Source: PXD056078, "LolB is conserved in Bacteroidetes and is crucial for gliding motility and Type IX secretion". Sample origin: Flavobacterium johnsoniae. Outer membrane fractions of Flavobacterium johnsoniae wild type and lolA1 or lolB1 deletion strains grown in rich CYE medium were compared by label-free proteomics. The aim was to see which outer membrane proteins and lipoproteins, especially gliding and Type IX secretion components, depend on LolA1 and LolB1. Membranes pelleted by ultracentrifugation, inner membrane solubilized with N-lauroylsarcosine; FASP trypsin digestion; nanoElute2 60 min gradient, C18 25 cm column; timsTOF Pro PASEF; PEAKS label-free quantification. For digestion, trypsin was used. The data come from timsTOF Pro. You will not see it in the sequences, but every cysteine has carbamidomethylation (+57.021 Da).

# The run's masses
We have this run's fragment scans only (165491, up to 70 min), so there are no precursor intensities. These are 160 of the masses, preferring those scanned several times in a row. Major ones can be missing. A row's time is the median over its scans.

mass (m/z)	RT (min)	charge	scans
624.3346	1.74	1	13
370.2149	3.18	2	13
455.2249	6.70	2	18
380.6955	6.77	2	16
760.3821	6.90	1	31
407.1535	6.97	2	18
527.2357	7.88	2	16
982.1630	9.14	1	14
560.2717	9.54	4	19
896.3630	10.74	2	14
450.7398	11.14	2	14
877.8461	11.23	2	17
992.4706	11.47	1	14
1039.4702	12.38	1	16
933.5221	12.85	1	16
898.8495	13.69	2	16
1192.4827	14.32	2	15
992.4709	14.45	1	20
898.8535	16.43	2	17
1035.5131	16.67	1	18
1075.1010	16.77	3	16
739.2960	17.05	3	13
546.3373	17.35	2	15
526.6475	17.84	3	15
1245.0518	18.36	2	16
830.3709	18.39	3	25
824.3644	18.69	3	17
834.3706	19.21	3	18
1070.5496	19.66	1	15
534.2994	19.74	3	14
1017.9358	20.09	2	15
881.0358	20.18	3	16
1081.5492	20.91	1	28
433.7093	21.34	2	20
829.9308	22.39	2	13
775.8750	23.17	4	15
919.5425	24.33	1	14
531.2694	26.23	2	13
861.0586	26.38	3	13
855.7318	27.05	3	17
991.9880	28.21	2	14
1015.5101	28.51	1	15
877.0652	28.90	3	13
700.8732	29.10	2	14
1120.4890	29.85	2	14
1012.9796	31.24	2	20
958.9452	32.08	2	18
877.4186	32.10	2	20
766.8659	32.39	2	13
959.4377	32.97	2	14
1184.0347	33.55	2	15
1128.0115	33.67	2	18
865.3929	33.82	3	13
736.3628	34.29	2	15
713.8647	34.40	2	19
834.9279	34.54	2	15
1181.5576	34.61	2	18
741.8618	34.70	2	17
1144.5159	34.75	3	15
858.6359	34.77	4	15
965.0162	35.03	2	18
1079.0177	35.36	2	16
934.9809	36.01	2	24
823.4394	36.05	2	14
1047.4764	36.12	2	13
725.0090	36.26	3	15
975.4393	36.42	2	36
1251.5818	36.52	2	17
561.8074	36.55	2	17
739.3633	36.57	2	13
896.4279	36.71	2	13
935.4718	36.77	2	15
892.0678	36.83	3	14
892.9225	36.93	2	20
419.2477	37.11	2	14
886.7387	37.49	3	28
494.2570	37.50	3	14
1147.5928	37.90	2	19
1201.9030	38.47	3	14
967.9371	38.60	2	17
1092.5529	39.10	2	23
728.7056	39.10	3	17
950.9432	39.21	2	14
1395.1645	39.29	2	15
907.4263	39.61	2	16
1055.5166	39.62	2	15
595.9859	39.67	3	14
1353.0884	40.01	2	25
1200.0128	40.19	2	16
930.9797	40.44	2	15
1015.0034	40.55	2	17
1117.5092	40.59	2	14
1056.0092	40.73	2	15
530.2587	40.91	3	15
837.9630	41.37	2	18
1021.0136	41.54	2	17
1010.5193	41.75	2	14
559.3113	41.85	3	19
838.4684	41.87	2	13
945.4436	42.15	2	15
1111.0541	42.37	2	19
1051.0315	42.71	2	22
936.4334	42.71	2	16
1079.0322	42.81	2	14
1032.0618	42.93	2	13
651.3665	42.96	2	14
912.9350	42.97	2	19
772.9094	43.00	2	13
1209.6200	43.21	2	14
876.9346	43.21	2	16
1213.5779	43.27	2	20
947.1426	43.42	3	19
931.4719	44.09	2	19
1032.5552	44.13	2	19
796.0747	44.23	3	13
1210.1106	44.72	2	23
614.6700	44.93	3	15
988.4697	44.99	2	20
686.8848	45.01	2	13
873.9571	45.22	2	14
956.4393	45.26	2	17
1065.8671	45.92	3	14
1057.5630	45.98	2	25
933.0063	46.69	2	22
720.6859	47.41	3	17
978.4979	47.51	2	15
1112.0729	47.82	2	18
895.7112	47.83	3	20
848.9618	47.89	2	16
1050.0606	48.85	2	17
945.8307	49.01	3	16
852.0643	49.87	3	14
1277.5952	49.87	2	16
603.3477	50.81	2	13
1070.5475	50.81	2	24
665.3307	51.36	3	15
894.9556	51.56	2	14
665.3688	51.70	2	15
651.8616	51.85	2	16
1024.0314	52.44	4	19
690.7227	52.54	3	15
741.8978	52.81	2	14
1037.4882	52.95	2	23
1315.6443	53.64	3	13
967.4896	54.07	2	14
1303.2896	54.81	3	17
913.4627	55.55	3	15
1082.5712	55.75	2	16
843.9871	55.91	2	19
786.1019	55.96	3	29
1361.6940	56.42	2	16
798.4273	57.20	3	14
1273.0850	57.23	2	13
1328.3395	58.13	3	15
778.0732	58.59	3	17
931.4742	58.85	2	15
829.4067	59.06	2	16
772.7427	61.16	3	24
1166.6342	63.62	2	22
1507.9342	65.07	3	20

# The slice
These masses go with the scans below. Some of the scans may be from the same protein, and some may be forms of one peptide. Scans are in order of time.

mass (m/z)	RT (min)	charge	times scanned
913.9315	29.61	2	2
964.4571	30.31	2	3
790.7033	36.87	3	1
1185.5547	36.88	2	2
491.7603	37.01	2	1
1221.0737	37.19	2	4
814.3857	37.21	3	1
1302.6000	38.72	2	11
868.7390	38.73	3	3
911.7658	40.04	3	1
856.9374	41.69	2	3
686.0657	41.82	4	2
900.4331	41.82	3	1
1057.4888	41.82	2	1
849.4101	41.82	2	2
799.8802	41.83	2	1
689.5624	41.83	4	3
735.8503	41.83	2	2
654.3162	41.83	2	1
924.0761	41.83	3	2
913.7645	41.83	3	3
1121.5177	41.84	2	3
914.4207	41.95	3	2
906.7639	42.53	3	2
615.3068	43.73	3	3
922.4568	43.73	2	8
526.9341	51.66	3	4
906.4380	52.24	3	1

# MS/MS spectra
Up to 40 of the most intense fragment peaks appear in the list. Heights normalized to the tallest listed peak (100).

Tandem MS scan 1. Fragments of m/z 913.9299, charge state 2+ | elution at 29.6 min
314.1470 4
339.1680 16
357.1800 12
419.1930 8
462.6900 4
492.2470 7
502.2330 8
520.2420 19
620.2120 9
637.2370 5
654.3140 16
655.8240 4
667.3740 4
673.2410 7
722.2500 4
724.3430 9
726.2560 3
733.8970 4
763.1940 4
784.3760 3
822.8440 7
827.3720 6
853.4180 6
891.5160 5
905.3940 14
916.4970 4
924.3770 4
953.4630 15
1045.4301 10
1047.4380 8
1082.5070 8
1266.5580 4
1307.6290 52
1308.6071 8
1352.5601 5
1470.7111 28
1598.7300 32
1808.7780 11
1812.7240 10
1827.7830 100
Leading candidate: EVQYPQETQYDLTGR
Certainty: probable
From: RagB/SusD domain protein (Fjoh_0404, A5FMX2)
Fragment matches:
ion	m/z
y11	1307.6290
y13	1598.7300
y12	1470.7111
b4	520.2420
y11²⁺	654.3140
b3-H2O	339.1680
y8	953.4630
b3	357.1800
b4-H2O	502.2330
y9	1082.5070
a4	492.2470
b10	1266.5580

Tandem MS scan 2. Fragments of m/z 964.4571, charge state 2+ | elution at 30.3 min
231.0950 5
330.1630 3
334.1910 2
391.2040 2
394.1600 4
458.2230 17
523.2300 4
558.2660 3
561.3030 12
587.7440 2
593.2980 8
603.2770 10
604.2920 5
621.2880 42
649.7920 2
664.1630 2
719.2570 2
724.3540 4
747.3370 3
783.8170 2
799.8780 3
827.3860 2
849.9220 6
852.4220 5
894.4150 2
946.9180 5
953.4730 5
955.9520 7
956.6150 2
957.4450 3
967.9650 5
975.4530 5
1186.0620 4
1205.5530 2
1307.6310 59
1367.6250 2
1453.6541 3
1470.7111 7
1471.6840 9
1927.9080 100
Against scan 1, this peptide measures about 101.05 Da heavier. Shared peaks include that scan's y8, y11 and y12. Shifted by that mass: that scan's b3 to 458.2230 (b4 here), b4 to 621.2880 (b5 here), b10 to 1367.6250 (b11 here).
Leading candidate: TEVQYPQETQYDLTGR
Certainty: secure
From: RagB/SusD domain protein (Fjoh_0404, A5FMX2)
Fragment matches:
ion	m/z
p	1927.9080
y11	1307.6310
b5	621.2880
b4	458.2230
y5	561.3030
b5-H2O	603.2770
a5	593.2980
y12	1470.7111
p-NH3²⁺	955.9520
y7	852.4220
y8	953.4730
b8	975.4530
b2	231.0950
y6	724.3540
b8-H2O	957.4450
y13²⁺	799.8780
int(PQETQY)	747.3370
y12-NH3	1453.6541
b3	330.1630
b11	1367.6250

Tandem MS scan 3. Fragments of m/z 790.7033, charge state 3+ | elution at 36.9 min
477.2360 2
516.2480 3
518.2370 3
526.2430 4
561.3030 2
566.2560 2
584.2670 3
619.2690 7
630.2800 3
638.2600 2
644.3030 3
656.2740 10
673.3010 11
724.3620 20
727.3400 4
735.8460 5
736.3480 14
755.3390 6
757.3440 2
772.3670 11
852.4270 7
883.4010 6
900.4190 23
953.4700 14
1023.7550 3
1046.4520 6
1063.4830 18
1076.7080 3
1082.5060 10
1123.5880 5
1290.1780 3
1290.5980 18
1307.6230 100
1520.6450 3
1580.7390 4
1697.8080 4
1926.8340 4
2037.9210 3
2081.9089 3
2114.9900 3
Compared with scan 2, the neutral mass is about 442.19 Da heavier. Recurring here: that scan's y5, y6, y7, y8 and y11. Shifted by that mass: scan 2's b3 to 772.3670 (b6 here), b4 to 900.4190 (b7 here), b5 to 1063.4830 (b8 here).
Leading candidate: QQWTEVQYPQETQYDLTGR
Certainty: secure
From: RagB/SusD domain protein (Fjoh_0404, A5FMX2)
Fragment matches:
ion	m/z
y11	1307.6230
b7	900.4190
y6	724.3620
b8	1063.4830
y11-NH3	1290.5980
y8	953.4700
b5	673.3010
b6	772.3670
y9	1082.5060
b5-NH3	656.2740
y7	852.4270
b7-NH3	883.4010
b6-NH3	755.3390
b8-NH3	1046.4520
y12²⁺	735.8460
y14	1697.8080
y13-H2O	1580.7390
y12-NH3²⁺	727.3400
b4-H2O	526.2430
int(PQETQ)	584.2670
b16	2037.9210
int(WTEV)	516.2480
y8²⁺	477.2360
y5	561.3030

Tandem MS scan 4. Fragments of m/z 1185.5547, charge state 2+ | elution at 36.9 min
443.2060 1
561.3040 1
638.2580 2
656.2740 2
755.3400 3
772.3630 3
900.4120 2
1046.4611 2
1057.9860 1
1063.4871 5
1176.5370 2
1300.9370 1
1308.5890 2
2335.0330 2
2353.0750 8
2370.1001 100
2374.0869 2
Same neutral mass as scan 3, in a different charge state and at about the same time. The peaks in common include scan 3's b6, b7, b8 and y5.
Leading candidate: QQWTEVQYPQETQYDLTGR
Certainty: probable
From: RagB/SusD domain protein (Fjoh_0404, A5FMX2)
Fragment matches:
ion	m/z
p	2370.1001
b8	1063.4871
b6	772.3630
b6-NH3	755.3400
b7	900.4120
b8-NH3	1046.4611
p-H2O²⁺	1176.5370
b5-NH3	656.2740
y5	561.3040
b3	443.2060

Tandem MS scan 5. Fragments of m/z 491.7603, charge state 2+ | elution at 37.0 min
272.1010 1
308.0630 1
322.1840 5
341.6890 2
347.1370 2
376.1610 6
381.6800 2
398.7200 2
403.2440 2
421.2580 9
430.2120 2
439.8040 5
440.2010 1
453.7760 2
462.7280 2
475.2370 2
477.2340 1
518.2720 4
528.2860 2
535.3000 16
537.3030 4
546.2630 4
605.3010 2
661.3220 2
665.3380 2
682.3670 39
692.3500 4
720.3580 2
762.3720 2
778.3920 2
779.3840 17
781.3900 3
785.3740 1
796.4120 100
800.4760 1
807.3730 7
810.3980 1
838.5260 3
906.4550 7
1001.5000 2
Leading candidate: SVNFNVFR
Certainty: secure
From: RagB/SusD domain protein (Fjoh_0404, A5FMX2)
Fragment matches:
ion	m/z
y6	796.4120
y5	682.3670
y6-NH3	779.3840
y4	535.3000
y3	421.2580
int(NFN)	376.1610
y2	322.1840
y4-NH3	518.2720
y5-NH3	665.3380
y3-H2O	403.2440
b4-H2O	430.2120
b6	661.3220
y5²⁺	341.6890

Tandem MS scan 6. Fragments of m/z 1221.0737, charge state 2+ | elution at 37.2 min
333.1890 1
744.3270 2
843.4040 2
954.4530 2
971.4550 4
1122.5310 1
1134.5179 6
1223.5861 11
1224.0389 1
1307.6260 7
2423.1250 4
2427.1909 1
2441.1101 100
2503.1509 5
Relative to scan 4, this peptide measures about 71.04 Da heavier. Moved by the same mass: scan 4's b6 to 843.4040 (b7 here), b7 to 971.4550 (b8 here), b8 to 1134.5179 (b9 here).
Leading candidate: AQQWTEVQYPQETQYDLTGR
Certainty: probable
From: RagB/SusD domain protein (Fjoh_0404, A5FMX2)
Fragment matches:
ion	m/z
y11	1307.6260
b9	1134.5179
b8	971.4550
b7	843.4040
b6	744.3270
y3	333.1890

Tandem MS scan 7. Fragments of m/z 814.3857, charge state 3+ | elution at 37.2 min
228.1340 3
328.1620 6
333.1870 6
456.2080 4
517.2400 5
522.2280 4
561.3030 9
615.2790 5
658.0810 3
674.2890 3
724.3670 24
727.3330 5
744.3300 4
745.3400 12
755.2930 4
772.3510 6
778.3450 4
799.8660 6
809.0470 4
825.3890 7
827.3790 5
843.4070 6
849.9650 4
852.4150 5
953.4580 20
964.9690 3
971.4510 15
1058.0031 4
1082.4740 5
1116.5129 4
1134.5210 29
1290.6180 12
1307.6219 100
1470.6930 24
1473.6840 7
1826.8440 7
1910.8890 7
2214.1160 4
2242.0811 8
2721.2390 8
Same neutral mass as scan 6, in a different charge state and at about the same time. Recurring here: scan 6's b6, b7, b8, b9, y3 and y11.
Leading candidate: AQQWTEVQYPQETQYDLTGR
Certainty: secure
From: RagB/SusD domain protein (Fjoh_0404, A5FMX2)
Fragment matches:
ion	m/z
y11	1307.6219
b9	1134.5210
y6	724.3670
y12	1470.6930
y8	953.4580
b8	971.4510
y11-NH3	1290.6180
y5	561.3030
y18	2242.0811
y16-NH3	1910.8890
b7-H2O	825.3890
y15	1826.8440
y13²⁺	799.8660
b7	843.4070
y3	333.1870
b3	328.1620
y7	852.4150
y12-NH3²⁺	727.3330
b5	615.2790
int(QYPQ)	517.2400
int(PQET)	456.2080
b9-H2O	1116.5129
b6	744.3300
int(VQ)	228.1340

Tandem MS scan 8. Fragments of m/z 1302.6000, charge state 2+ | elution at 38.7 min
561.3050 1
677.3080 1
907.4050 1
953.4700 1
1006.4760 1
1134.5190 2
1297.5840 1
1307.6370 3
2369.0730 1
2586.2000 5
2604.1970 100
Relative to scan 7, this peptide measures about 163.05 Da heavier. Shared peaks include scan 7's y5, y8 and y11. Shifted by that mass: scan 7's b7 to 1006.4760 (b8 here), b8 to 1134.5190 (b9 here), b9 to 1297.5840 (b10 here).
Leading candidate: YAQQWTEVQYPQETQYDLTGR
Certainty: probable
From: RagB/SusD domain protein (Fjoh_0404, A5FMX2)
Fragment matches:
ion	m/z
y11	1307.6370
b9	1134.5190
b10	1297.5840
y5	561.3050
b8	1006.4760
b7	907.4050
b5	677.3080
y8	953.4700

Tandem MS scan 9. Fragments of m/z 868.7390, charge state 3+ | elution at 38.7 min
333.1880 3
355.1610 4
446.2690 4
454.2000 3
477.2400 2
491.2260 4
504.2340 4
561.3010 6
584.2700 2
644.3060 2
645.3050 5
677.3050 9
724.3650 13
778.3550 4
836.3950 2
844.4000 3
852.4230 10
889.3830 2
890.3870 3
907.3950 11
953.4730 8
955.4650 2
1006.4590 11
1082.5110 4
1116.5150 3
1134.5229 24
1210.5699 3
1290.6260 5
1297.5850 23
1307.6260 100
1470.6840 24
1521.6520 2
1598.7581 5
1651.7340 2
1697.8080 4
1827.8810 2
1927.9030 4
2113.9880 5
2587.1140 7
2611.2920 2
The same neutral mass as scan 8, in a different charge state and at about the same time. The peaks in common include that scan's b5, b7, b8, b9, b10, y5, y8 and y11.
Leading candidate: YAQQWTEVQYPQETQYDLTGR
Certainty: secure
From: RagB/SusD domain protein (Fjoh_0404, A5FMX2)
Fragment matches:
ion	m/z
y11	1307.6260
b9	1134.5229
y12	1470.6840
b10	1297.5850
y6	724.3650
b8	1006.4590
b7	907.3950
y7	852.4230
b5	677.3050
y8	953.4730
y5	561.3010
y11-H2O²⁺	645.3050
y13	1598.7581
y17	2113.9880
y14	1697.8080
int(PQE)	355.1610
y4	446.2690
b4	491.2260
y16	1927.9030
b6	778.3550
y9	1082.5110
y3	333.1880
y10	1210.5699
b9-H2O	1116.5150
b7-H2O	889.3830
y8²⁺	477.2400
b13	1651.7340
int(PQETQ)	584.2700

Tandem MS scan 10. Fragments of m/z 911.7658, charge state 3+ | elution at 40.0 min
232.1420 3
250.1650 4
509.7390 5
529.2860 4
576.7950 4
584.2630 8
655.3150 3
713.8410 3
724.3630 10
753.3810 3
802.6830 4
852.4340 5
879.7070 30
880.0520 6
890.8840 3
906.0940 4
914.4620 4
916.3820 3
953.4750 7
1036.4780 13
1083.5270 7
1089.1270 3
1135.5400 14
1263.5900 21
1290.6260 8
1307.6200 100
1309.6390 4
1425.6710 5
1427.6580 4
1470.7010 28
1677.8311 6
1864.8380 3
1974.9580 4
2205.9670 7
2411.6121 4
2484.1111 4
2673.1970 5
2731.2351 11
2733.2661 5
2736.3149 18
Leading candidate: LYAQQW[Oxidation]TEVQYPQETQYDLTGR
Certainty: outside chance
From: RagB/SusD domain protein (Fjoh_0404, A5FMX2), if the peptide is right
Fragment matches:
ion	m/z
y11	1307.6200
y12	1470.7010
b10	1263.5900
b9	1135.5400
b8	1036.4780
y6	724.3630
y8	953.4750
y7	852.4340
p-NH3³⁺	906.0940
b20-H2O	2484.1111
y2	232.1420
b15-NH3	1864.8380

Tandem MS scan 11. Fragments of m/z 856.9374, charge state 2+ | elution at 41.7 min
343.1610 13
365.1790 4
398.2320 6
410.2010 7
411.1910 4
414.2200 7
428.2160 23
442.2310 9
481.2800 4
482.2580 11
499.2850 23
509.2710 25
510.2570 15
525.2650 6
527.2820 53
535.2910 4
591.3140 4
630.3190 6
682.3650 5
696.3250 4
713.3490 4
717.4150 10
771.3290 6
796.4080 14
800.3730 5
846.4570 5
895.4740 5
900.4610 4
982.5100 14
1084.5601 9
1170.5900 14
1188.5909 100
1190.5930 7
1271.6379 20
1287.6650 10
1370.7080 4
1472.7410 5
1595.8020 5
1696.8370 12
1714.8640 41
Compared with scan 5, the neutral mass is about 730.35 Da heavier. The peaks in common include that scan's y4, y5 and y6.
Leading candidate: VDQVTSTSVNFNVFR
Certainty: secure
From: RagB/SusD domain protein (Fjoh_0404, A5FMX2)
Fragment matches:
ion	m/z
y11	1271.6379
y8	982.5100
y6	796.4080
y10	1170.5900
b3	343.1610
b4	442.2310
b5-H2O	525.2650
b8-H2O	800.3730
y7	895.4740
y5	682.3650
y12	1370.7080
b7-H2O	713.3490
y4	535.2910

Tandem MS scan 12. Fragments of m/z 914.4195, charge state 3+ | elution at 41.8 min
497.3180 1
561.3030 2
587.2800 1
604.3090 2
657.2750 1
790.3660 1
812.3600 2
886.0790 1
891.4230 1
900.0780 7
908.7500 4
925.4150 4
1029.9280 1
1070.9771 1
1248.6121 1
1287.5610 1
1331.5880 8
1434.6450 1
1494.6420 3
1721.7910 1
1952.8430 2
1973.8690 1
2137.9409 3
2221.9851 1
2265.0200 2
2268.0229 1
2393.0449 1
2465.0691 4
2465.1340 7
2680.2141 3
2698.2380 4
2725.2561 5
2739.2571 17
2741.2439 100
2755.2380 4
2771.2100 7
Leading candidate: LYAQQWTEVQYPQETQYDLTGR, carrying an aluminium ion in place of three protons (+23.958 Da) at an undetermined site
Certainty: uncertain
From: RagB/SusD domain protein (Fjoh_0404, A5FMX2), if the peptide is right
Fragment matches:
ion	m/z
p	2741.2439
y11	1331.5880
y20	2465.0691
p-NH3³⁺	908.7500
y17	2137.9409
y12	1494.6420
b5	604.3090
y5	561.3030
b7	891.4230
b5-NH3	587.2800
y14	1721.7910

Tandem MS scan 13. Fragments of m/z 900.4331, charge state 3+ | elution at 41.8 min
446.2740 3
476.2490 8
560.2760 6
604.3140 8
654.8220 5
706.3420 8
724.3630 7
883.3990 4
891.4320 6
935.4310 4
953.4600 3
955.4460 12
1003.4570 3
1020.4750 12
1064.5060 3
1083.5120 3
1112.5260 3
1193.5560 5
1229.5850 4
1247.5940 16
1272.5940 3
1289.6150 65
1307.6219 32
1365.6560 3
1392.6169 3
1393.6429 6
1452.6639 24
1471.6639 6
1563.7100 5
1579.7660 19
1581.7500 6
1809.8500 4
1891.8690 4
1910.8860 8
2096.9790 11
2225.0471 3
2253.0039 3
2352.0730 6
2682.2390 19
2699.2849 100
Relative to scan 9, the neutral mass is about 95.08 Da heavier. Shared peaks include scan 9's y4, y6 and y8.
Leading candidate: LYAQQWTEVQYPQE[Dehydrated]TQYDLTGR
Certainty: favoured
Other contenders: LYAQQWTEVQYPQET[Dehydrated]QYDLTGR - outside chance
Too few site-determining ions to place the modification firmly.
From: RagB/SusD domain protein (Fjoh_0404, A5FMX2)
Fragment matches, taking the likeliest candidate:
ion	m/z
y11	1289.6150
y12	1452.6639
b10	1247.5940
b8	1020.4750
y16²⁺	955.4460
y6-H2O	706.3420
b5	604.3140
b4	476.2490
y6	724.3630
b11-NH3	1393.6429
y19	2352.0730
b7	891.4320
y13-NH3	1563.7100
b10-H2O	1229.5850
y16-H2O	1891.8690
y11-NH3	1272.5940
y18²⁺	1112.5260
y8	953.4600
y9	1064.5060
b8-NH3	1003.4570
y4	446.2740

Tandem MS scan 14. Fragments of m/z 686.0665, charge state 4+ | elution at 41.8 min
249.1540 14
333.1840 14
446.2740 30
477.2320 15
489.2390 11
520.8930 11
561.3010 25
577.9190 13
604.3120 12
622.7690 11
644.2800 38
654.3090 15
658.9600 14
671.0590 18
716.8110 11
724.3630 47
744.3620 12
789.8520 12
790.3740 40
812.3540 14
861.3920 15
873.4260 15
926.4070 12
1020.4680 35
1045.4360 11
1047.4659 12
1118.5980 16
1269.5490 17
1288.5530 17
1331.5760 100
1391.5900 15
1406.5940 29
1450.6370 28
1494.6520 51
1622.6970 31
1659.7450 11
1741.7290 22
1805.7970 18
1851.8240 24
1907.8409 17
Relative to scan 9, the neutral mass is about 137.04 Da heavier. The peaks in common include scan 9's y3, y4, y5, y6 and y8²⁺.
Leading candidate: LYAQQWTEVQYPQETQYDLTGR with an aluminium ion in place of three protons (+23.958 Da); the site is not settled
Certainty: probable
From: RagB/SusD domain protein (Fjoh_0404, A5FMX2)
Fragment matches:
ion	m/z
y11	1331.5760
y12	1494.6520
y6	724.3630
b6	790.3740
b8	1020.4680
y13	1622.6970
y4	446.2740
y5	561.3010
y8²⁺	477.2320
b7-H2O	873.4260
y14²⁺	861.3920
y3	333.1840
b5	604.3120

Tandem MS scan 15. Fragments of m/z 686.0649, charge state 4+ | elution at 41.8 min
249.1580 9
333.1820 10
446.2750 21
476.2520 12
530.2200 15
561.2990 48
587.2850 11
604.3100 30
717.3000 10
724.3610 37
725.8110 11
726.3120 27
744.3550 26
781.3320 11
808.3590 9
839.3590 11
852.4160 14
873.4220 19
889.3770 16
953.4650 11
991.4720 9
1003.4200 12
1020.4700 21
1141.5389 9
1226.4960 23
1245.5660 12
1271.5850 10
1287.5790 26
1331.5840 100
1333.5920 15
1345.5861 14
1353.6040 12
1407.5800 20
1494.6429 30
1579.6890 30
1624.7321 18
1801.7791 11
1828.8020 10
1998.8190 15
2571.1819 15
The same precursor as scan 14 and at about the same time. Recurring here: scan 14's b5, b8, y3, y4, y5, y6, y11 and y12.
Leading candidate: LYAQQWTEVQYPQETQYDLTGR + an aluminium ion in place of three protons (+23.958 Da) (site open)
Certainty: probable
From: RagB/SusD domain protein (Fjoh_0404, A5FMX2)
Fragment matches:
ion	m/z
y11	1331.5840
y5	561.2990
y6	724.3610
b5	604.3100
y12	1494.6429
y4	446.2750
b8	1020.4700
b7-H2O	873.4220
y7	852.4160
b4	476.2520
y8	953.4650
b5-NH3	587.2850
y3	333.1820
a2	249.1580

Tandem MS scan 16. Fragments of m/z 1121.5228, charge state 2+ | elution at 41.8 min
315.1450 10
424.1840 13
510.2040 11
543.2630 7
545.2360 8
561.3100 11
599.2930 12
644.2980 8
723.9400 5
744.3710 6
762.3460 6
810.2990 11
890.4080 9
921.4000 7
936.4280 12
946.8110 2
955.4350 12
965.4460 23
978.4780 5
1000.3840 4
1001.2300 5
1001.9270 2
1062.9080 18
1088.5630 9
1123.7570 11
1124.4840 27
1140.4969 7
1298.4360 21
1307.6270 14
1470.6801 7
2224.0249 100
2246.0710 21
Relative to scan 3, the neutral mass is about 128.06 Da lighter. Shared peaks include that scan's y5 and y11. Shifted by that mass: scan 3's b5 to 545.2360 (b4 here), b6 to 644.2980 (b5 here).
Leading candidate: QWTEVQYPQETQYDLTGR
Certainty: probable
From: RagB/SusD domain protein (Fjoh_0404, A5FMX2)
Fragment matches:
ion	m/z
y11	1307.6270
y16-H2O²⁺	955.4350
y8-NH3	936.4280
y5	561.3100
b2	315.1450
b5	644.2980
b4	545.2360
y12	1470.6801

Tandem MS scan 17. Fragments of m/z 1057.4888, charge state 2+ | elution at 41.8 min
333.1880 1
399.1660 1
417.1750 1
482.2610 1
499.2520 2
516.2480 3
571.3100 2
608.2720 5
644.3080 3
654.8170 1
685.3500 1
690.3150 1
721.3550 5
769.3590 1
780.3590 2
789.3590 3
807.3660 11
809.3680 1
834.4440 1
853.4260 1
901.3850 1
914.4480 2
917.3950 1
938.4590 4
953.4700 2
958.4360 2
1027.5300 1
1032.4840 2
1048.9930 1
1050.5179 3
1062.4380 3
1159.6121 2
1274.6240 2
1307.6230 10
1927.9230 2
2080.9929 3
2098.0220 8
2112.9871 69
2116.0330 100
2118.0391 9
Against scan 2, the neutral mass is about 186.06 Da heavier. Shared peaks include that scan's y8 and y11. Moved by the same mass: that scan's b5 to 807.3660 (b6 here).
Leading candidate: WTEVQYPQETQYDLTGR
Certainty: probable
From: RagB/SusD domain protein (Fjoh_0404, A5FMX2)
Fragment matches:
ion	m/z
b6	807.3660
y11	1307.6230
b4	516.2480
b5	644.3080
b6-H2O	789.3590
y16	1927.9230
b8	1032.4840
y8	953.4700
y3	333.1880
b3-H2O	399.1660
b3	417.1750
p-NH3²⁺	1048.9930

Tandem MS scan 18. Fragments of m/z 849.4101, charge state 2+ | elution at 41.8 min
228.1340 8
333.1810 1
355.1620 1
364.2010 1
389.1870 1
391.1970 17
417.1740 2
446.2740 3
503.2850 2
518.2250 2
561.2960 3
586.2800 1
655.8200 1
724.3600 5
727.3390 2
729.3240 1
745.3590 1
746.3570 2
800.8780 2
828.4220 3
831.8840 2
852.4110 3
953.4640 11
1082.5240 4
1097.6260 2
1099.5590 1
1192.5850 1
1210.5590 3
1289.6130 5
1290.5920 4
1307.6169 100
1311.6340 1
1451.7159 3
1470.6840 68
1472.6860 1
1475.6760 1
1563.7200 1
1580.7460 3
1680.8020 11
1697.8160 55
Compared with scan 1, this peptide measures about 129.04 Da lighter. The peaks in common include that scan's y8, y9, y11 and y12. Shifted by that mass: that scan's b3 to 228.1340 (b2 here), b4 to 391.1970 (b3 here).
Leading candidate: VQYPQETQYDLTGR
Certainty: secure
From: RagB/SusD domain protein (Fjoh_0404, A5FMX2)
Fragment matches:
ion	m/z
y11	1307.6169
y12	1470.6840
p	1697.8160
b3	391.1970
y8	953.4640
b2	228.1340
y11-H2O	1289.6130
y6	724.3600
y11-NH3	1290.5920
y9	1082.5240
y7	852.4110
y10	1210.5590
y5	561.2960
y4	446.2740
y13-H2O	1580.7460
b6-H2O	727.3390
int(YPQE)	518.2250
int(PQE)	355.1620
b6	745.3590

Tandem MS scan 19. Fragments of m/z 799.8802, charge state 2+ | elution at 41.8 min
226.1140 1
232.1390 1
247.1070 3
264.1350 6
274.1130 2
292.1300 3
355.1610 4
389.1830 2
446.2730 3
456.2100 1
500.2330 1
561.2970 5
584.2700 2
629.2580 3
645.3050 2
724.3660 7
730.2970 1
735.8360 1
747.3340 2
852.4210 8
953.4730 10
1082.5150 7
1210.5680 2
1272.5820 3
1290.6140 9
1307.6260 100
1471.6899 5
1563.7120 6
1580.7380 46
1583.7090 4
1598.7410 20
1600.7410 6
Relative to scan 18, the neutral mass is about 99.06 Da lighter. Shared peaks include scan 18's y4, y5, y6, y7, y8, y9, y10 and y11. Moved by the same mass: that scan's b3 to 292.1300 (b2 here).
Leading candidate: QYPQETQYDLTGR
Certainty: secure
From: RagB/SusD domain protein (Fjoh_0404, A5FMX2)
Fragment matches:
ion	m/z
y11	1307.6260
p	1598.7410
y8	953.4730
y11-NH3	1290.6140
y7	852.4210
y6	724.3660
y9	1082.5150
a2	264.1350
y5	561.2970
int(PQE)	355.1610
b5-NH3	629.2580
b2	292.1300
y4	446.2730
y10	1210.5680
b3	389.1830
y11-H2O²⁺	645.3050
b6	747.3340
int(PQETQ)	584.2700
b6-NH3	730.2970
y2	232.1390
int(PQET)	456.2100

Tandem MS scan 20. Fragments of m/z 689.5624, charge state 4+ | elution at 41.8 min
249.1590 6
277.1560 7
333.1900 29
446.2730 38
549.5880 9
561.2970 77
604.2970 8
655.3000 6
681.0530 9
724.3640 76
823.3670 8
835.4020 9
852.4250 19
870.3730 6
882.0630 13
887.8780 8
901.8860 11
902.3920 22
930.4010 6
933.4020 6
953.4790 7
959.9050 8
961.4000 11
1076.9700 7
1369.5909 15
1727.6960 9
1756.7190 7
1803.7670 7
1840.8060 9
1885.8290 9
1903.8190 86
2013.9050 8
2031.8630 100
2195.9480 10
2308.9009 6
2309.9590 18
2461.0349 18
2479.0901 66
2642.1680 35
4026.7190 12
Leading candidate: LYAQQWTEVQYPQETQYDLTGR with a calcium ion in place of two protons (+37.947 Da); the site is not settled
Certainty: uncertain
From: RagB/SusD domain protein (Fjoh_0404, A5FMX2), if the peptide is right
Fragment matches:
ion	m/z
b16	2031.8630
b15	1903.8190
y5	561.2970
y6	724.3640
y20	2479.0901
y4	446.2730
y21	2642.1680
y3	333.1900
y7	852.4250
b18	2309.9590
y20-H2O	2461.0349
b15-H2O	1885.8290
y7-NH3	835.4020
b5	604.2970
b16-H2O	2013.9050
b2	277.1560
y8	953.4790
a2	249.1590

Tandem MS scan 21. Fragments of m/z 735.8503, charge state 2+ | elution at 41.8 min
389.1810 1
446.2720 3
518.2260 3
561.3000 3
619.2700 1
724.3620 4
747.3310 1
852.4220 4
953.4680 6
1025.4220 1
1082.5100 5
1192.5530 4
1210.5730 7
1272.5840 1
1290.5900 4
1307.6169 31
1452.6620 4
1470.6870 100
Against scan 19, this peptide measures about 128.06 Da lighter. Recurring here: scan 19's y4, y5, y6, y7, y8, y9, y10 and y11. Shifted by that mass: scan 19's b6 to 619.2700 (b5 here).
Leading candidate: YPQETQYDLTGR
Certainty: secure
From: RagB/SusD domain protein (Fjoh_0404, A5FMX2)
Fragment matches:
ion	m/z
p	1470.6870
y11	1307.6169
y10	1210.5730
y8	953.4680
y9	1082.5100
y11-NH3	1290.5900
y6	724.3620
y10-H2O	1192.5530
y7	852.4220
y5	561.3000
b4	518.2260
y4	446.2720
b5	619.2700
b3	389.1810
b8	1025.4220
b6	747.3310

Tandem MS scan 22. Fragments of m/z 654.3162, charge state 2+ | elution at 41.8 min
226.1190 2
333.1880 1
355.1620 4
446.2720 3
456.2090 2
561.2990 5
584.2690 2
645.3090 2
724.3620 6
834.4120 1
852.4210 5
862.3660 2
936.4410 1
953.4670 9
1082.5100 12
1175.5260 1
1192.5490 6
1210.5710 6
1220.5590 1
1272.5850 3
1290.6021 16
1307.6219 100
Against scan 21, this peptide measures about 163.07 Da lighter. The peaks in common include scan 21's y4, y5, y6, y7, y8, y9 and y10. Moved by the same mass: that scan's b3 to 226.1190 (b2 here), b4 to 355.1620 (b3 here), b5 to 456.2090 (b4 here), b6 to 584.2690 (b5 here), b8 to 862.3660 (b7 here).
Leading candidate: PQETQYDLTGR
Certainty: secure
From: RagB/SusD domain protein (Fjoh_0404, A5FMX2)
Fragment matches:
ion	m/z
p	1307.6219
y9	1082.5100
y8	953.4670
y6	724.3620
y10-H2O	1192.5490
y10	1210.5710
y5	561.2990
y7	852.4210
b3	355.1620
y4	446.2720
p-H2O²⁺	645.3090
b5	584.2690
b4	456.2090
b7	862.3660
b2	226.1190
y3	333.1880
y7-H2O	834.4120
y8-NH3	936.4410

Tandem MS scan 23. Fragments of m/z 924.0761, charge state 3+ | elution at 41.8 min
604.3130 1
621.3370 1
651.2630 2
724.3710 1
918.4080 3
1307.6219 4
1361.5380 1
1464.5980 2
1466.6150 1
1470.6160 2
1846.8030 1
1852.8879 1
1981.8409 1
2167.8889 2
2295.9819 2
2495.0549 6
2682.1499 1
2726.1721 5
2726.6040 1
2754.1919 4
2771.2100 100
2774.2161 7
Leading candidate: LYAQQWTEVQYPQETQYDLTGR, carrying an iron(III) ion in place of three protons (+52.911 Da) at an undetermined site
Certainty: uncertain
From: RagB/SusD domain protein (Fjoh_0404, A5FMX2), if the peptide is right
Fragment matches:
ion	m/z
y11	1307.6219
p-NH3³⁺	918.4080
b5	604.3130
y6	724.3710

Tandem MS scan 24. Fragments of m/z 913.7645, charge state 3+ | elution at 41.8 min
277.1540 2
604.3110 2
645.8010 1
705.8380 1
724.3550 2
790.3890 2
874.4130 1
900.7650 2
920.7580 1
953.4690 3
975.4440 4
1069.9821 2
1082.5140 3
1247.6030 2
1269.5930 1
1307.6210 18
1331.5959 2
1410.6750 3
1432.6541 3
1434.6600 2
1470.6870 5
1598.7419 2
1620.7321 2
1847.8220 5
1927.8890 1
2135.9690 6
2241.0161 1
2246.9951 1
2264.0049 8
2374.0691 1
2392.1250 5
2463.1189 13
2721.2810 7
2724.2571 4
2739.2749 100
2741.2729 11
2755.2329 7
Compared with scan 15, the neutral mass is about 1.96 Da lighter. The peaks in common include scan 15's b5, y6 and y8.
Leading candidate: LYAQQWTEVQYPQETQYDLTGR with a sodium ion in place of a proton (+21.982 Da) (unlocalised)
Certainty: probable
From: RagB/SusD domain protein (Fjoh_0404, A5FMX2)
Fragment matches:
ion	m/z
p	2739.2749
y11	1307.6210
y20	2463.1189
y18	2264.0049
y17	2135.9690
y12	1470.6870
y16²⁺	975.4440
y8	953.4690
y9	1082.5140
b11	1432.6541
b6	790.3890
b5	604.3110
y6	724.3550
b2	277.1540
y13	1598.7419
y18-NH3	2246.9951
b10	1269.5930
y19-H2O	2374.0691
y11-NH3²⁺	645.8010
b7-NH3	874.4130

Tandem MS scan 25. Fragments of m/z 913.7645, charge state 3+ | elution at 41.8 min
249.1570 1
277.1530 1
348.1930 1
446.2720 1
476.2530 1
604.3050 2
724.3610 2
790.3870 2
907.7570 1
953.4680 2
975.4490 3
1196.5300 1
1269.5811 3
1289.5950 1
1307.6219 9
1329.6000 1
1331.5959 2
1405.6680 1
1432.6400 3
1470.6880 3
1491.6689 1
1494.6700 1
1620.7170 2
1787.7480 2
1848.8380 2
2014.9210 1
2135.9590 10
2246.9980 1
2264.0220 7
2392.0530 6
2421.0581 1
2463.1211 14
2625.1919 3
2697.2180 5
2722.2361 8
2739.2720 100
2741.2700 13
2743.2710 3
Same precursor as scan 24 and at about the same time. Recurring here: that scan's y6, y8, y11, y12, y16²⁺, y17, y18 and y20.
Leading candidate: LYAQQWTEVQYPQETQYDLTGR with a sodium ion in place of a proton (+21.982 Da); the site is not settled
Certainty: probable
From: RagB/SusD domain protein (Fjoh_0404, A5FMX2)
Fragment matches:
ion	m/z
p	2739.2720
y20	2463.1211
y17	2135.9590
y11	1307.6219
y18	2264.0220
y19	2392.0530
y16²⁺	975.4490
b10	1269.5811
b11	1432.6400
y12	1470.6880
b5	604.3050
y15	1848.8380
b6	790.3870
y8	953.4680
y6	724.3610
b4	476.2530
y19²⁺	1196.5300
y4	446.2720
y18-NH3	2246.9980
b2	277.1530
p-H2O³⁺	907.7570
a2	249.1570
y11-H2O	1289.5950
b3	348.1930

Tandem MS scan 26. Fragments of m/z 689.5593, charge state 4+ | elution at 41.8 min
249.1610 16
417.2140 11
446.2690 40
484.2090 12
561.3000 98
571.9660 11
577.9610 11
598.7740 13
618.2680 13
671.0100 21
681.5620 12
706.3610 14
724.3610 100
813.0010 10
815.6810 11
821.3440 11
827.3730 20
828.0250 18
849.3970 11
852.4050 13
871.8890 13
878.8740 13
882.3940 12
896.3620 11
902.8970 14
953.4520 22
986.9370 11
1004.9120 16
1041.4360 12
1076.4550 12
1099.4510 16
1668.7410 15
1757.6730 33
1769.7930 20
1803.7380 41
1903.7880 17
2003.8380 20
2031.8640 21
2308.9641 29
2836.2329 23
Leading candidate: LYAQQWTEVQYPQETQYDLTGR + a calcium ion in place of two protons (+37.947 Da) (site open)
Certainty: uncertain
From: RagB/SusD domain protein (Fjoh_0404, A5FMX2), if the peptide is right
Fragment matches:
ion	m/z
y6	724.3610
y5	561.3000
y4	446.2690
y8	953.4520
b16	2031.8640
b15	1903.7880
a2	249.1610
y6-H2O	706.3610
y7	852.4050
y17²⁺	1076.4550
y14²⁺	849.3970

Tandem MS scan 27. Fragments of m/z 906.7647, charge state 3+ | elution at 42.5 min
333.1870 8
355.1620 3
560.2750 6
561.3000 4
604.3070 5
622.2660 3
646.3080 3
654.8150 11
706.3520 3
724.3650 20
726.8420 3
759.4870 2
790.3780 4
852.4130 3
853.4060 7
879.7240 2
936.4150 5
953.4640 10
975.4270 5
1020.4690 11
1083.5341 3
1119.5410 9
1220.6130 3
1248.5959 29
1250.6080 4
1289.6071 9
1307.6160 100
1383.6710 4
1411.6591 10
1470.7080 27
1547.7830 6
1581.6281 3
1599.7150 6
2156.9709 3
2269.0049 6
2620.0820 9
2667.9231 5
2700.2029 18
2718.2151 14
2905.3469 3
Against scan 24, the neutral mass is about 21.00 Da lighter. Shared peaks include that scan's b5, b6, y6, y8, y11 and y12. Moved by the same mass: scan 24's b10 to 1248.5959, b11 to 1411.6591.
Leading candidate: LYAQQWTEVQ[Deamidated]YPQETQYDLTGR
Certainty: secure
From: RagB/SusD domain protein (Fjoh_0404, A5FMX2)
Fragment matches:
ion	m/z
y11	1307.6160
b10	1248.5959
y12	1470.7080
y6	724.3650
b8	1020.4690
y8	953.4640
b11	1411.6591
y11-H2O	1289.6071
b9	1119.5410
y3	333.1870
y13	1599.7150
b5	604.3070
b6	790.3780
y5	561.3000
y7	852.4130
y6-H2O	706.3520
y12-H2O²⁺	726.8420
int(PQE)	355.1620

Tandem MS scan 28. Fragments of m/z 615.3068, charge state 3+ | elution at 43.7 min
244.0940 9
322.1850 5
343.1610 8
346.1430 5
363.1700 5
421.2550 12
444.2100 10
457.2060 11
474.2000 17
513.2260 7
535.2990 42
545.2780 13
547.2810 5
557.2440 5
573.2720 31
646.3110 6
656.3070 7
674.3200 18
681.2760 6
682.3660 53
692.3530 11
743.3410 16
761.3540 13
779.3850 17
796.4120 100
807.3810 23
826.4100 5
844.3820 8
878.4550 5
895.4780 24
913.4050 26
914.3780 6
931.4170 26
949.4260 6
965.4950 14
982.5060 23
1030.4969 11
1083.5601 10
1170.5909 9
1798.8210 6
Compared with scan 11, the neutral mass is about 131.04 Da heavier. Recurring here: scan 11's y4, y5, y6, y7, y8 and y10. Moved by the same mass: scan 11's b3 to 474.2000 (b4 here), b4 to 573.2720 (b5 here).
Leading candidate: MVDQVTSTSVNFNVFR
Certainty: secure
From: RagB/SusD domain protein (Fjoh_0404, A5FMX2)
Fragment matches:
ion	m/z
y6	796.4120
y5	682.3660
y4	535.2990
b5	573.2720
b9-H2O	931.4170
y7	895.4780
y8	982.5060
b6	674.3200
b4	474.2000
y6-NH3	779.3850
b7-H2O	743.3410
y8-NH3	965.4950
a5	545.2780
b7	761.3540
y3	421.2550
b10-H2O	1030.4969
y9	1083.5601
int(DQVT)	444.2100
y10	1170.5909
int(DQ)	244.0940
int(VDQ)	343.1610
b8-H2O	844.3820
b6-H2O	656.3070
b9	949.4260
y2	322.1850
b3	346.1430
y7-NH3	878.4550

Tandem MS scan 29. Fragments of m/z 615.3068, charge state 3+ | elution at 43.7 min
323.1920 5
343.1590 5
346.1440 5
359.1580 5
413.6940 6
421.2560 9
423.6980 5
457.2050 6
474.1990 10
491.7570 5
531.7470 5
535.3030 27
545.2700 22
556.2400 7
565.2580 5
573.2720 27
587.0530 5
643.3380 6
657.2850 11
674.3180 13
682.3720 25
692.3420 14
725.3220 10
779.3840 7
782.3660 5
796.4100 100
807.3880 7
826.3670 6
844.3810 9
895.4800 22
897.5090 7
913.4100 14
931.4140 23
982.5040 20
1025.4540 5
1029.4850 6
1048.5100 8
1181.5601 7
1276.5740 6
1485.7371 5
The same precursor as scan 28 and at about the same time. The peaks in common include scan 28's b5, b6, y3, y4, y5, y6, y7 and y8.
Leading candidate: MVDQVTSTSVNFNVFR
Certainty: secure
From: RagB/SusD domain protein (Fjoh_0404, A5FMX2)
Fragment matches:
ion	m/z
y6	796.4100
y4	535.3030
b5	573.2720
y5	682.3720
b9-H2O	931.4140
y7	895.4800
y8	982.5040
b6	674.3180
b6-NH3	657.2850
b4	474.1990
b8-H2O	844.3810
y3	421.2560
b10	1048.5100
y6-NH3	779.3840
y14²⁺	807.3880
b5-NH3	556.2400
int(VDQ)	343.1590
y8²⁺	491.7570
b3	346.1440

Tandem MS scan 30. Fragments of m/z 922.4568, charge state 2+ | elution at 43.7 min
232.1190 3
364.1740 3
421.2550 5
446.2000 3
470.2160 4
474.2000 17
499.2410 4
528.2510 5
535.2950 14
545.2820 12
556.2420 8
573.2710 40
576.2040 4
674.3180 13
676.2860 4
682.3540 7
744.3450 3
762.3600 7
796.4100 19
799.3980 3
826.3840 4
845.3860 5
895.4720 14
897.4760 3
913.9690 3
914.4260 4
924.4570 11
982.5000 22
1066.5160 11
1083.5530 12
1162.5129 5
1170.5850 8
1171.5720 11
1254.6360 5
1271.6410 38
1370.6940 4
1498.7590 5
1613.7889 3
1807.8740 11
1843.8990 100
Same neutral mass as scan 28, at another charge and at about the same time. The peaks in common include that scan's y3, y4, y5, y6, y7, y8, y9 and y10.
Leading candidate: MVDQVTSTSVNFNVFR
Certainty: secure
From: RagB/SusD domain protein (Fjoh_0404, A5FMX2)
Fragment matches:
ion	m/z
p	1843.8990
b5	573.2710
y11	1271.6410
y8	982.5000
y6	796.4100
b4	474.2000
y4	535.2950
y7	895.4720
b6	674.3180
y9	1083.5530
y9-NH3	1066.5160
b5-NH3	556.2420
y10	1170.5850
y5	682.3540
y13	1498.7590
b8-NH3	845.3860
y3	421.2550
y12	1370.6940
y14	1613.7889

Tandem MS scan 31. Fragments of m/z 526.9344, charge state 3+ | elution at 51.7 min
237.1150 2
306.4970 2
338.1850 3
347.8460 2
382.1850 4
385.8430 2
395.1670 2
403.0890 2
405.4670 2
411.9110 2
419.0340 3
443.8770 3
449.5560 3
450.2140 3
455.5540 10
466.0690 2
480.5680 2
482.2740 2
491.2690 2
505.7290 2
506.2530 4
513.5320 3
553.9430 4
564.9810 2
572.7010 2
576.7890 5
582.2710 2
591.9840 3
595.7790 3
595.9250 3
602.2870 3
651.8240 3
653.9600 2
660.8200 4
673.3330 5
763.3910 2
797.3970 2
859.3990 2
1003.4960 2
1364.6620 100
Leading candidate: TIPDRHWATYYR
Certainty: secure
From: RagB/SusD domain protein (Fjoh_0404, A5FMX2)
Fragment matches:
ion	m/z
y10	1364.6620
y10³⁺	455.5540
y8²⁺	576.7890
y5	673.3330
y2	338.1850
y4	602.2870
y6	859.3990
int(IPDR)	482.2740

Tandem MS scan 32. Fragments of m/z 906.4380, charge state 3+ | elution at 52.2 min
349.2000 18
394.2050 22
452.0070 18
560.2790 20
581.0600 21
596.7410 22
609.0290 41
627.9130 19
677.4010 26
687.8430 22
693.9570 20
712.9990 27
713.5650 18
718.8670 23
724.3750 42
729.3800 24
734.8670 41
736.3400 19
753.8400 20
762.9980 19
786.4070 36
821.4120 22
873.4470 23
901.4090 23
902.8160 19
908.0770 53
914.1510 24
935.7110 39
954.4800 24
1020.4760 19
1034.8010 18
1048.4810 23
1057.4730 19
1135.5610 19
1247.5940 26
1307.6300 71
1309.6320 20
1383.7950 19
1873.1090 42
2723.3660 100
Against scan 27, the neutral mass is about 0.98 Da lighter. Shared peaks include that scan's b8, y6 and y11. Moved by the same mass: scan 27's b10 to 1247.5940.
Leading candidate: LYAQQWTEVQYPQETQYDLTGR
Certainty: uncertain
From: RagB/SusD domain protein (Fjoh_0404, A5FMX2), if the peptide is right
Fragment matches:
ion	m/z
y11	1307.6300
y6	724.3750
b10	1247.5940
y17-H2O²⁺	1048.4810
b8	1020.4760

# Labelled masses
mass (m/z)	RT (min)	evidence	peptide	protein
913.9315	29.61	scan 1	EVQYPQETQYDLTGR	RagB/SusD domain protein (A5FMX2)
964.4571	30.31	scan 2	TEVQYPQETQYDLTGR	RagB/SusD domain protein (A5FMX2)
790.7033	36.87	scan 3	QQWTEVQYPQETQYDLTGR	RagB/SusD domain protein (A5FMX2)
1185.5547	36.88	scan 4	QQWTEVQYPQETQYDLTGR	RagB/SusD domain protein (A5FMX2)
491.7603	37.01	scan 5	SVNFNVFR	RagB/SusD domain protein (A5FMX2)
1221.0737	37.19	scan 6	AQQWTEVQYPQETQYDLTGR	RagB/SusD domain protein (A5FMX2)
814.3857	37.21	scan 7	AQQWTEVQYPQETQYDLTGR	RagB/SusD domain protein (A5FMX2)
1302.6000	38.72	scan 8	YAQQWTEVQYPQETQYDLTGR	RagB/SusD domain protein (A5FMX2)
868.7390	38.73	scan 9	YAQQWTEVQYPQETQYDLTGR	RagB/SusD domain protein (A5FMX2)
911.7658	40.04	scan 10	LYAQQW[Oxidation]TEVQYPQETQYDLTGR (only a guess)	RagB/SusD domain protein (A5FMX2), if the peptide is right
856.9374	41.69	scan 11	VDQVTSTSVNFNVFR	RagB/SusD domain protein (A5FMX2)
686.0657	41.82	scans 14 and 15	LYAQQWTEVQYPQETQYDLTGR, carrying an aluminium ion in place of three protons (+23.958 Da) at an undetermined site	RagB/SusD domain protein (A5FMX2)
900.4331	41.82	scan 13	LYAQQWTEVQYPQE[Dehydrated]TQYDLTGR (site uncertain)	RagB/SusD domain protein (A5FMX2)
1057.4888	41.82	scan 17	WTEVQYPQETQYDLTGR	RagB/SusD domain protein (A5FMX2)
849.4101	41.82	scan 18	VQYPQETQYDLTGR	RagB/SusD domain protein (A5FMX2)
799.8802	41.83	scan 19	QYPQETQYDLTGR	RagB/SusD domain protein (A5FMX2)
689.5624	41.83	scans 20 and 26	LYAQQWTEVQYPQETQYDLTGR plus a calcium ion in place of two protons (+37.947 Da), site not determined (only a guess)	RagB/SusD domain protein (A5FMX2), if the peptide is right
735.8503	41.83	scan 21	YPQETQYDLTGR	RagB/SusD domain protein (A5FMX2)
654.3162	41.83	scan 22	PQETQYDLTGR	RagB/SusD domain protein (A5FMX2)
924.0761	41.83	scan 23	LYAQQWTEVQYPQETQYDLTGR, carrying an iron(III) ion in place of three protons (+52.911 Da) at an undetermined site (only a guess)	RagB/SusD domain protein (A5FMX2), if the peptide is right
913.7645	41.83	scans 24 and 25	LYAQQWTEVQYPQETQYDLTGR with a sodium ion in place of a proton (+21.982 Da); the site is not settled	RagB/SusD domain protein (A5FMX2)
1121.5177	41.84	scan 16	QWTEVQYPQETQYDLTGR	RagB/SusD domain protein (A5FMX2)
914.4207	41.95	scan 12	LYAQQWTEVQYPQETQYDLTGR plus an aluminium ion in place of three protons (+23.958 Da), site not determined (only a guess)	RagB/SusD domain protein (A5FMX2), if the peptide is right
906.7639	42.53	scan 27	LYAQQWTEVQ[Deamidated]YPQETQYDLTGR	RagB/SusD domain protein (A5FMX2)
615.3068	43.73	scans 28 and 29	MVDQVTSTSVNFNVFR	RagB/SusD domain protein (A5FMX2)
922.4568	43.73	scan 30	MVDQVTSTSVNFNVFR	RagB/SusD domain protein (A5FMX2)
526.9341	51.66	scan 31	TIPDRHWATYYR	RagB/SusD domain protein (A5FMX2)
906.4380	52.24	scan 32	LYAQQWTEVQYPQETQYDLTGR (uncertain)	RagB/SusD domain protein (A5FMX2), if the peptide is right

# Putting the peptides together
- Scans 1, 2, 3, 4, 5, 6, 7, 8, 9, 11, 13, 14, 15, 16, 17, 18, 19, 21, 22, 24, 25, 27, 28, 29, 30 and 31: 16 peptides of RagB/SusD domain protein (Fjoh_0404, A5FMX2). These scans cover residues 48-97 of its 488 residues. Scans 10, 12, 20, 23, 26 and 32 may belong here too.